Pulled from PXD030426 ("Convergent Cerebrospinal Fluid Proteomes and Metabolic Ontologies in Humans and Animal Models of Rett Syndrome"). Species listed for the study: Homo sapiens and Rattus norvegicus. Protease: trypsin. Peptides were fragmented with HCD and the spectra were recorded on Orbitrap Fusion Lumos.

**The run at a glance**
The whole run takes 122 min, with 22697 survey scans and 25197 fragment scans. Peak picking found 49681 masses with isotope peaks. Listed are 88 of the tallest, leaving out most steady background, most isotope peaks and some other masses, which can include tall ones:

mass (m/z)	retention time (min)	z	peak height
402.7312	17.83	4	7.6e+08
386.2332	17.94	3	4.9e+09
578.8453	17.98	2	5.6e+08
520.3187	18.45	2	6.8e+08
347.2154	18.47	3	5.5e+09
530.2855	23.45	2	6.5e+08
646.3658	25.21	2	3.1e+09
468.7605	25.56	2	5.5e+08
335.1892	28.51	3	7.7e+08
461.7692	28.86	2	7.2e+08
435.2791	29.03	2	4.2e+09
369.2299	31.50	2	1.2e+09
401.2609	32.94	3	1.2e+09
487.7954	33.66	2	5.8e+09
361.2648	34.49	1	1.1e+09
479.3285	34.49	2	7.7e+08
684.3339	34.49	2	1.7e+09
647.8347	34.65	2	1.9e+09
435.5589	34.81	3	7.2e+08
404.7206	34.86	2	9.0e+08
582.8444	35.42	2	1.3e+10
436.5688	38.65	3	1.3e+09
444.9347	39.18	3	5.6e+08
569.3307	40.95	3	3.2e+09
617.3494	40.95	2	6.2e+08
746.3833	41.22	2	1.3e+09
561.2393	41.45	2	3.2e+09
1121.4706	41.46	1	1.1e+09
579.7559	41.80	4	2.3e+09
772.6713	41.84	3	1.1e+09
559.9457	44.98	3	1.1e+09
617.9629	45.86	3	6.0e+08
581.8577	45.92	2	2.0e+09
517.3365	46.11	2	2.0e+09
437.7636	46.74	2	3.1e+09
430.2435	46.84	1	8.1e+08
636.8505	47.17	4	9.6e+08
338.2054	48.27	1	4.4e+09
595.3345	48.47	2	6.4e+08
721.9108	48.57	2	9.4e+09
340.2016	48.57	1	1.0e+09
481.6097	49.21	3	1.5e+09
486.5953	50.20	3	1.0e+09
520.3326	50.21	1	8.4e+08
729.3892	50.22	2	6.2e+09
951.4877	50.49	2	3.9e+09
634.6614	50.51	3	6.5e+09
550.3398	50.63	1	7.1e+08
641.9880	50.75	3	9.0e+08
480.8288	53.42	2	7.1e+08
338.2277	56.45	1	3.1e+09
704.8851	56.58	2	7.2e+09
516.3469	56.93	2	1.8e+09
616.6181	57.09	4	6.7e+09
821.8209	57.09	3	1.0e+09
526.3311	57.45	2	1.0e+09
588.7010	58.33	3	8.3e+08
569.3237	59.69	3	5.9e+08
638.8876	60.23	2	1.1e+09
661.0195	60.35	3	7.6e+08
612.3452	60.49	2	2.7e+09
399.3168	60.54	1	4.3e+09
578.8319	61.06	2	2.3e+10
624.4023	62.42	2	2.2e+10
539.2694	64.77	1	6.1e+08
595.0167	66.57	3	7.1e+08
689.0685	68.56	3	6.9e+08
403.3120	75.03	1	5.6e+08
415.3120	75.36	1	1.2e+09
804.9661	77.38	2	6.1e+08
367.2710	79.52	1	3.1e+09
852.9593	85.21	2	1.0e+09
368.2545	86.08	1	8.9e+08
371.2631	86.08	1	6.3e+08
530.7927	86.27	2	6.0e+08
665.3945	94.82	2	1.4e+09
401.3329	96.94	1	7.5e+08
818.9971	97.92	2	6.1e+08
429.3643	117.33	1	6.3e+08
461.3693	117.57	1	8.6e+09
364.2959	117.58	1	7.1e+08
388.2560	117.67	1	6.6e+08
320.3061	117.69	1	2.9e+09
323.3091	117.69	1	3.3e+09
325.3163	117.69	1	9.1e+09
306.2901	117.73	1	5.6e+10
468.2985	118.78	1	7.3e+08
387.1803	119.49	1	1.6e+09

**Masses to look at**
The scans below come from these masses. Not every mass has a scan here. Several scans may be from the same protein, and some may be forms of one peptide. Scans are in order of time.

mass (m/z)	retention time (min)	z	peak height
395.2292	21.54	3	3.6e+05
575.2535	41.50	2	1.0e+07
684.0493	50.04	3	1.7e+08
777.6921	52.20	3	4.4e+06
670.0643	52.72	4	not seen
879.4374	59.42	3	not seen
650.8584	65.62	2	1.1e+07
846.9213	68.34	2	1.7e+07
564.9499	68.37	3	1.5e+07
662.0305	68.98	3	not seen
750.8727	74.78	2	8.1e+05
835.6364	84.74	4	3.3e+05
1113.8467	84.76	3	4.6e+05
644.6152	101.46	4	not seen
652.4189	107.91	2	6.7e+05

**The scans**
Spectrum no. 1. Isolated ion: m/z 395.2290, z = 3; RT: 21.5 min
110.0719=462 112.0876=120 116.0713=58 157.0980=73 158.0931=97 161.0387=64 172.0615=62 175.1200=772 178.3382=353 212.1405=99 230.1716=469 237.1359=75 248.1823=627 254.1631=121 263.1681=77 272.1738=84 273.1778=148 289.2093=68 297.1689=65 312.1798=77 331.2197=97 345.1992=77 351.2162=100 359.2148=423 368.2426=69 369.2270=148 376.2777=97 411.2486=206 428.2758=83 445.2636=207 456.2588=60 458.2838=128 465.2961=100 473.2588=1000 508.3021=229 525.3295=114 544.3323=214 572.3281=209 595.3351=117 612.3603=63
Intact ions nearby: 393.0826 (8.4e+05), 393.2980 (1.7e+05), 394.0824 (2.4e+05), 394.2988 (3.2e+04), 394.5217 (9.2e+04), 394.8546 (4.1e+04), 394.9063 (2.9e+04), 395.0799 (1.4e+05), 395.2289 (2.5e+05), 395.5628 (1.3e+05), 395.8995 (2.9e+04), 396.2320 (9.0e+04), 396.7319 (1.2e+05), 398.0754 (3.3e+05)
Peak identities:
ion	m/z
y1	175.1200
y2	331.2197
y3	428.2758
y4	525.3295
y4²⁺	263.1681
y5	612.3603
b1	359.2148
b2	473.2588
b3	572.3281
y1-NH3	158.0931
y3-NH3	411.2486
y4-NH3	508.3021
y5-NH3	595.3351
a2	445.2636
a3	544.3323
int. PR	254.1631
int. PPR	351.2162
R-NH3 immonium	112.0876
tag ion	230.1716
Proposed sequence: [TMT6plex]-ENVSPPRR
Est. probability: 0.99
Source protein: Fibronectin (FN1, P02751, Homo sapiens)

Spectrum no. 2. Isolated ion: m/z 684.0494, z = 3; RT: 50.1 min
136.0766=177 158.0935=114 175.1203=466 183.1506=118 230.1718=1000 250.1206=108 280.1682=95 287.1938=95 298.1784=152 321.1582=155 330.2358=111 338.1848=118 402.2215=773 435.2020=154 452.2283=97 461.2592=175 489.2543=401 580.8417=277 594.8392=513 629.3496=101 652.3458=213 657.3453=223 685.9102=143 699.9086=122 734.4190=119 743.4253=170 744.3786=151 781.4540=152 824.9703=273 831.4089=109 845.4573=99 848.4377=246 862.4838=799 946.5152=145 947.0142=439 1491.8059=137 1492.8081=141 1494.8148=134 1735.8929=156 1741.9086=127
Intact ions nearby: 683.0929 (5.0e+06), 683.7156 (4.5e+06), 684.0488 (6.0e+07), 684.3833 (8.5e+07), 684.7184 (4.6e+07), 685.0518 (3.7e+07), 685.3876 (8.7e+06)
Peak identities:
ion	m/z
y1	175.1203
y2	338.1848
y3	452.2283
y5	652.3458
y7	862.4838
y12²⁺	781.4540
y13²⁺	824.9703
b1	287.1938
b2	402.2215
b3	489.2543
b5	657.3453
b6	744.3786
b7	831.4089
b8²⁺	594.8392
b10²⁺	699.9086
b11²⁺	743.4253
y1-NH3	158.0935
y2-NH3	321.1582
y3-NH3	435.2020
y7-NH3	845.4573
b11-H2O²⁺	734.4190
a3	461.2592
a5	629.3496
int. PIS-H2O	280.1682
int. PIS	298.1784
Y immonium	136.0766
tag ion	230.1718
Proposed sequence: [TMT6plex]-GDSPASSK[TMT6plex]PISINYR
Est. probability: 0.99
Source protein: Fibronectin (FN1, P02751, Homo sapiens)

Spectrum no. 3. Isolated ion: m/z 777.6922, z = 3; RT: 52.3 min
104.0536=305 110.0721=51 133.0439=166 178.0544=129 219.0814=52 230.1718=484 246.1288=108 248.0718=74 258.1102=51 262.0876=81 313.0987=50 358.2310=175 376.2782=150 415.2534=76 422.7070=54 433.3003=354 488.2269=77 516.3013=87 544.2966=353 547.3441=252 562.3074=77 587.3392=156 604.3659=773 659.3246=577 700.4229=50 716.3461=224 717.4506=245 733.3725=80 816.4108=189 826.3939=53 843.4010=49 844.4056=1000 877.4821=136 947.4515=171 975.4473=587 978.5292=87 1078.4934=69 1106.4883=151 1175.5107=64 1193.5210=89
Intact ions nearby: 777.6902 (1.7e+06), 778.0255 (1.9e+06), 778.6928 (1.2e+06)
Peak identities:
ion	m/z
y1	376.2782
y2	433.3003
y3	547.3441
y4	604.3659
y5	717.4506
y6	877.4821
y7	978.5292
b1	358.2310
b2	415.2534
b3	544.2966
b4	659.3246
b5	716.3461
b6	844.4056
b7	975.4473
b8	1106.4883
b9	1193.5210
y4-NH3	587.3392
y5-NH3	700.4229
b6-H2O	826.3939
b9-H2O	1175.5107
a3	516.3013
a6	816.4108
a7	947.4515
a8	1078.4934
int. MS	219.0814
int. SC[Carbamidomethyl]	248.0718
int. C[Carbamidomethyl]T	262.0876
M immonium	104.0536
C(cam) immonium	133.0439
tag ion	230.1718
Proposed sequence: [TMT6plex]-QGEN[Deamidated]GQMMSC[Carbamidomethyl]TC[Carbamidomethyl]LGNGK[TMT6plex]
Est. probability: 0.99
Source protein: Fibronectin (FN1, P02751, Homo sapiens)

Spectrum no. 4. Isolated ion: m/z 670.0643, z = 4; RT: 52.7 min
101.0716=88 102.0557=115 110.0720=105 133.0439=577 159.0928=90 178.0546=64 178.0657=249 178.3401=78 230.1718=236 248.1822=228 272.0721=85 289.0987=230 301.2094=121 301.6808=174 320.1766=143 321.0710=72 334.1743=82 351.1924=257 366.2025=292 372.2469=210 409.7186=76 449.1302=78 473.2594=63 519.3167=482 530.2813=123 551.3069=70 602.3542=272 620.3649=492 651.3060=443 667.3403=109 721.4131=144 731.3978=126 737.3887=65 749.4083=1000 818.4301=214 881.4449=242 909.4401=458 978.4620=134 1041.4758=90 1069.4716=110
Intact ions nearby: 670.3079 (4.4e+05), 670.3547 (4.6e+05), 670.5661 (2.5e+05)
Peak identities: none made
Proposed sequence: unidentified

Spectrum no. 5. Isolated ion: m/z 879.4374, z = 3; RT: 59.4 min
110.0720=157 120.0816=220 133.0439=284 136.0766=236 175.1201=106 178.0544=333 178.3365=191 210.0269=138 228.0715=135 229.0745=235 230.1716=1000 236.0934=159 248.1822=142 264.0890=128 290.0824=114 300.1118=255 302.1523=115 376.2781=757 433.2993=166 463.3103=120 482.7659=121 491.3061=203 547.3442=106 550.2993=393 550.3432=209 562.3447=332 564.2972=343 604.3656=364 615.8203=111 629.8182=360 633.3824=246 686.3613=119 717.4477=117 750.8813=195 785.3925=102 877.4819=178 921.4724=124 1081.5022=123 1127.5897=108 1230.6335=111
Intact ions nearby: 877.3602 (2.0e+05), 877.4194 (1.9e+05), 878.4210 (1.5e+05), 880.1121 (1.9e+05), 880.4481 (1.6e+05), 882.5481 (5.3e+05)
Peak identities:
ion	m/z
y1	376.2781
y2	433.2993
y3	547.3442
y4	604.3656
y5	717.4477
y6	877.4819
b7²⁺	482.7659
b8	1127.5897
b8²⁺	564.2972
b9²⁺	629.8182
b10²⁺	686.3613
b11²⁺	750.8813
H immonium	110.0720
C(cam) immonium	133.0439
Y immonium	136.0766
tag ion	230.1716
Proposed sequence: [TMT6plex]-RPHETGGYMLEC[Carbamidomethyl]VC[Carbamidomethyl]LGNGK[TMT6plex]
Est. probability: 0.90
Source protein: Fibronectin (FN1, P02751, Homo sapiens)

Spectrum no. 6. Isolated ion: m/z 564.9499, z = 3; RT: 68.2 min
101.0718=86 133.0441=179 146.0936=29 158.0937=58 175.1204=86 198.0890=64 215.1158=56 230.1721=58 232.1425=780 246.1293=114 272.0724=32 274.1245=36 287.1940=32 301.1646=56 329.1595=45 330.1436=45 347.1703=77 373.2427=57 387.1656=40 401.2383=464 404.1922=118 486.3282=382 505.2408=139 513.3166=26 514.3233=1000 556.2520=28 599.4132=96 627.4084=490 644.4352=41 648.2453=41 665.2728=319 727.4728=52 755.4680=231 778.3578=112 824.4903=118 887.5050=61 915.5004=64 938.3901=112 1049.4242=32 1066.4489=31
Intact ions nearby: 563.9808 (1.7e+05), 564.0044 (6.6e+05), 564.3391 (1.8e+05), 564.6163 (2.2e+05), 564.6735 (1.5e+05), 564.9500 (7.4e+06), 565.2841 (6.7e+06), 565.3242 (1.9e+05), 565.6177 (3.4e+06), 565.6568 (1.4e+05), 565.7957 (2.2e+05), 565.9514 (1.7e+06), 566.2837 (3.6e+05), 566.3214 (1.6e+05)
Peak identities:
ion	m/z
y1	175.1204
y2	232.1425
y3	347.1703
y4	404.1922
y5	505.2408
y6	665.2728
y7	778.3578
y8	938.3901
y9	1066.4489
b1	287.1940
b2	401.2383
b3	514.3233
b4	627.4084
b5	755.4680
b6	915.5004
y1-NH3	158.0937
y2-NH3	215.1158
y3-H2O	329.1595
y3-NH3	330.1436
y4-NH3	387.1656
y6-NH3	648.2453
y9-NH3	1049.4242
a2	373.2427
a3	486.3282
a4	599.4132
a5	727.4728
a6	887.5050
int. C[Carbamidomethyl]I-CO	246.1293
int. C[Carbamidomethyl]I	274.1245
Q immonium	101.0718
C(cam) immonium	133.0441
tag ion	230.1721
Proposed sequence: [TMT6plex]-GNLLQC[Carbamidomethyl]IC[Carbamidomethyl]TGN[Deamidated]GR
Est. probability: 0.99
Source protein: Fibronectin (FN1, P02751, Homo sapiens)

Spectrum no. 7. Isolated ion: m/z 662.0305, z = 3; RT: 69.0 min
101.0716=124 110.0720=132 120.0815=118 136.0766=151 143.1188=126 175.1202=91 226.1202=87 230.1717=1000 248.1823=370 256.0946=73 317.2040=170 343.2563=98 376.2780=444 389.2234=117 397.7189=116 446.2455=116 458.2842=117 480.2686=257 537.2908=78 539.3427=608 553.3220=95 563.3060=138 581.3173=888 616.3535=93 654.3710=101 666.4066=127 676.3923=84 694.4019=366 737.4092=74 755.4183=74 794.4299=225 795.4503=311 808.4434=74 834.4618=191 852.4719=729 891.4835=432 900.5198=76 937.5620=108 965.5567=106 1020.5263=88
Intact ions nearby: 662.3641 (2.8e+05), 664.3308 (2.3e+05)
Peak identities:
ion	m/z
y1	376.2780
y2	539.3427
y3	654.3710
y4	737.4092
y5	794.4299
y5²⁺	397.7189
y6	891.4835
y6²⁺	446.2455
b1	317.2040
b2	480.2686
b3	581.3173
b4	694.4019
b5	795.4503
b6	852.4719
b7	965.5567
b3-H2O	563.3060
b4-H2O	676.3923
a3	553.3220
a4	666.4066
a7	937.5620
int. QP	226.1202
int. GT[Dehydrated]D	256.0946
Q immonium	101.0716
Y immonium	136.0766
tag ion	230.1717
Proposed sequence: [TMT6plex]-SYTITGLQPGT[Dehydrated]DYK[TMT6plex]
Est. probability: 0.75
Other contenders: [TMT6plex]-SYTITGLQPGTD[Dehydrated]YK[TMT6plex], probability 0.05
Localization is not certain.
Source protein: Fibronectin (FN1, P02751, Homo sapiens)

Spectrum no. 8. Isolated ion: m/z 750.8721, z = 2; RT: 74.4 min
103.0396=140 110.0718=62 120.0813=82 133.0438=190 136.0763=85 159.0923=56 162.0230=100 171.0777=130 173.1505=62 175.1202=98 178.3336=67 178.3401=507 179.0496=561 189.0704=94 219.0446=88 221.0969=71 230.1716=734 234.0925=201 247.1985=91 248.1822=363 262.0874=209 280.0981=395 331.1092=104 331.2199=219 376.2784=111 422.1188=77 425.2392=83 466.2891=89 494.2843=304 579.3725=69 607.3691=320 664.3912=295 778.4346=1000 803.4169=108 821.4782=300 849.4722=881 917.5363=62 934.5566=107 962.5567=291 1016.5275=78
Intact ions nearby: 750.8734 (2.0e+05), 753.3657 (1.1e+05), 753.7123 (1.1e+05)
Peak identities:
ion	m/z
y1	179.0496
y2	280.0981
b1	331.2199
b2	494.2843
b3	607.3691
b4	664.3912
b5	778.4346
b6	849.4722
b7	962.5567
y2-H2O	262.0874
y3-H2O	422.1188
a2	466.2891
a3	579.3725
a6	821.4782
a7	934.5566
C(cam) immonium	133.0438
Y immonium	136.0763
tag ion	230.1716
Proposed sequence: [TMT6plex]-TYLGNALVC[Carbamidomethyl]TC[Carbamidomethyl]
Est. probability: 0.99
Source protein: Fibronectin (FN1, P02751, Homo sapiens)

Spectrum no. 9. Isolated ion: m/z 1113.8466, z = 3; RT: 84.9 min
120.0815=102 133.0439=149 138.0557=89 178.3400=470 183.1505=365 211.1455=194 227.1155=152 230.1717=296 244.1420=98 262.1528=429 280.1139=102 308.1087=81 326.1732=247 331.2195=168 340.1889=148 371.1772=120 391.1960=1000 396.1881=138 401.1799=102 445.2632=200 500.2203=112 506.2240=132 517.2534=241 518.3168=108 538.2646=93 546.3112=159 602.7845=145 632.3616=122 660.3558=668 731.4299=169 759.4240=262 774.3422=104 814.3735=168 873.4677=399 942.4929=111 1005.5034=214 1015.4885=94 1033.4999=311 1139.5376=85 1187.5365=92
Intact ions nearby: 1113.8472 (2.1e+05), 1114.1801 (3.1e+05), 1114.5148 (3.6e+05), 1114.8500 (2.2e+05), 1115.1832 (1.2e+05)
Peak identities:
ion	m/z
y3	391.1960
y4	506.2240
y6²⁺	396.1881
y10²⁺	602.7845
b1	331.2195
b2	445.2632
b3	546.3112
b4	660.3558
b5	759.4240
b6	873.4677
b7	1033.4999
y6-NH3	774.3422
y10-NH3	1187.5365
b7-H2O	1015.4885
a3	518.3168
a4	632.3616
a5	731.4299
a7	1005.5034
int. PI-CO	183.1505
int. PI	211.1455
int. SR	244.1420
int. C[Carbamidomethyl]F-CO	280.1139
int. C[Carbamidomethyl]F	308.1087
int. PLD	326.1732
int. PIE	340.1889
int. C[Carbamidomethyl]PI	371.1772
int. DRE	401.1799
int. C[Carbamidomethyl]PIE	500.2203
F immonium	120.0815
C(cam) immonium	133.0439
tag ion	230.1717
Proposed sequence: [TMT6plex]-TNTNVNC[Carbamidomethyl]PIEC[Carbamidomethyl]FMPLDVQADREDSRE
Est. probability: 0.90
Source protein: Fibronectin (FN1, P02751, Homo sapiens)

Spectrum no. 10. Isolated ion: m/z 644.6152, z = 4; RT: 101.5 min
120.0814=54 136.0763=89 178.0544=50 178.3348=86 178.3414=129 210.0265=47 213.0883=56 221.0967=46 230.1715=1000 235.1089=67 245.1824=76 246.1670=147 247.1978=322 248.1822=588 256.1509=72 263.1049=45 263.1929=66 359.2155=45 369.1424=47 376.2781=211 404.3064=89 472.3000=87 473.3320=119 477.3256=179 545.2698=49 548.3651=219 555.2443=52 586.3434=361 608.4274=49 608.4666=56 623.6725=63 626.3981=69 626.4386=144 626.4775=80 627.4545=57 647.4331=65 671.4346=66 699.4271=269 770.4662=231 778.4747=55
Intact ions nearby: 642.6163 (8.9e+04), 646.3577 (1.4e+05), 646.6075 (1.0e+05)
Peak identities:
ion	m/z
y1	376.2781
y2	477.3256
y3	548.3651
y4	647.4331
y5	778.4747
b1	359.2155
b2	472.3000
b3	586.3434
b4	699.4271
b5	770.4662
a4	671.4346
tag ion	230.1715
Proposed sequence: [TMT6plex]-EINLAPDSSSVVVSGLMVATK[TMT6plex]
Est. probability: 0.99
Source protein: Fibronectin (FN1, P02751, Homo sapiens)

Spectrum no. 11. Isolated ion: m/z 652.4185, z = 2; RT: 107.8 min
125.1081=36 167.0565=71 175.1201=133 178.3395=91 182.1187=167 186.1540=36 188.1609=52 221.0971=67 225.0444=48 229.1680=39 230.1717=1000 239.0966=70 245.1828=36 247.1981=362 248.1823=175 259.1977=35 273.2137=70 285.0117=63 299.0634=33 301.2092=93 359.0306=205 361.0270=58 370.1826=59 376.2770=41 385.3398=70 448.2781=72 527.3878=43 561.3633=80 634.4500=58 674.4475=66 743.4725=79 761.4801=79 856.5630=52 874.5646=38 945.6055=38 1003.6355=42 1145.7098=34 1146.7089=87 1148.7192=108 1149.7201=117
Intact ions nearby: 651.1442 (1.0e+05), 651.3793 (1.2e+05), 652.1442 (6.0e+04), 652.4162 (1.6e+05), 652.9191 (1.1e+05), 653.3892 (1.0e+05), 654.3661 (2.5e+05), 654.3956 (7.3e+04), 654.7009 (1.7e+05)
Peak identities:
ion	m/z
y1	175.1201
y8	856.5630
y9	1003.6355
b1	301.2092
b2	448.2781
b3	561.3633
b4	674.4475
b5	761.4801
b6	874.5646
b7	945.6055
a1	273.2137
tag ion	230.1717
Proposed sequence: [TMT6plex]-AFLLSLAALR
Est. probability: 0.99
Source protein: 5'-3' exonuclease PLD3 (PLD3, Q8IV08, Homo sapiens)

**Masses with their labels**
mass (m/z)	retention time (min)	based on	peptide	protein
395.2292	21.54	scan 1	[TMT6plex]-ENVSPPRR	FN1
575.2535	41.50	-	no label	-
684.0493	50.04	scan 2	[TMT6plex]-GDSPASSK[TMT6plex]PISINYR	FN1
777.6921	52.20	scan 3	[TMT6plex]-QGEN[Deamidated]GQMMSC[Carbamidomethyl]TC[Carbamidomethyl]LGNGK[TMT6plex]	FN1
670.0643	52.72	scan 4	no label	-
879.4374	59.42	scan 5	[TMT6plex]-RPHETGGYMLEC[Carbamidomethyl]VC[Carbamidomethyl]LGNGK[TMT6plex]	FN1
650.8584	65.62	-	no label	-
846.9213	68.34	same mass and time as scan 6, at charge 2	[TMT6plex]-GNLLQC[Carbamidomethyl]IC[Carbamidomethyl]TGN[Deamidated]GR	FN1
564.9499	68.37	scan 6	[TMT6plex]-GNLLQC[Carbamidomethyl]IC[Carbamidomethyl]TGN[Deamidated]GR	FN1
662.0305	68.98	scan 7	[TMT6plex]-SYTITGLQPGT[Dehydrated]DYK[TMT6plex] (site uncertain)	FN1
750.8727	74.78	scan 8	[TMT6plex]-TYLGNALVC[Carbamidomethyl]TC[Carbamidomethyl]	FN1
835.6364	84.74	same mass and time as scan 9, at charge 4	[TMT6plex]-TNTNVNC[Carbamidomethyl]PIEC[Carbamidomethyl]FMPLDVQADREDSRE	FN1
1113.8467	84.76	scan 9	[TMT6plex]-TNTNVNC[Carbamidomethyl]PIEC[Carbamidomethyl]FMPLDVQADREDSRE	FN1
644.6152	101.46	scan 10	[TMT6plex]-EINLAPDSSSVVVSGLMVATK[TMT6plex]	FN1
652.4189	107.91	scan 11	[TMT6plex]-AFLLSLAALR	PLD3

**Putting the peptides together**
- Scans 1, 2, 3, 5, 6, 7, 8, 9 and 10: 9 peptides of Fibronectin (FN1, P02751, Homo sapiens). These scans cover residues 68-78, 156-174, 253-265, 1616-1630, 1858-1878, 1903-1910, 1958-1971, 2358-2374 and 2452-2477 of its 2477 residues.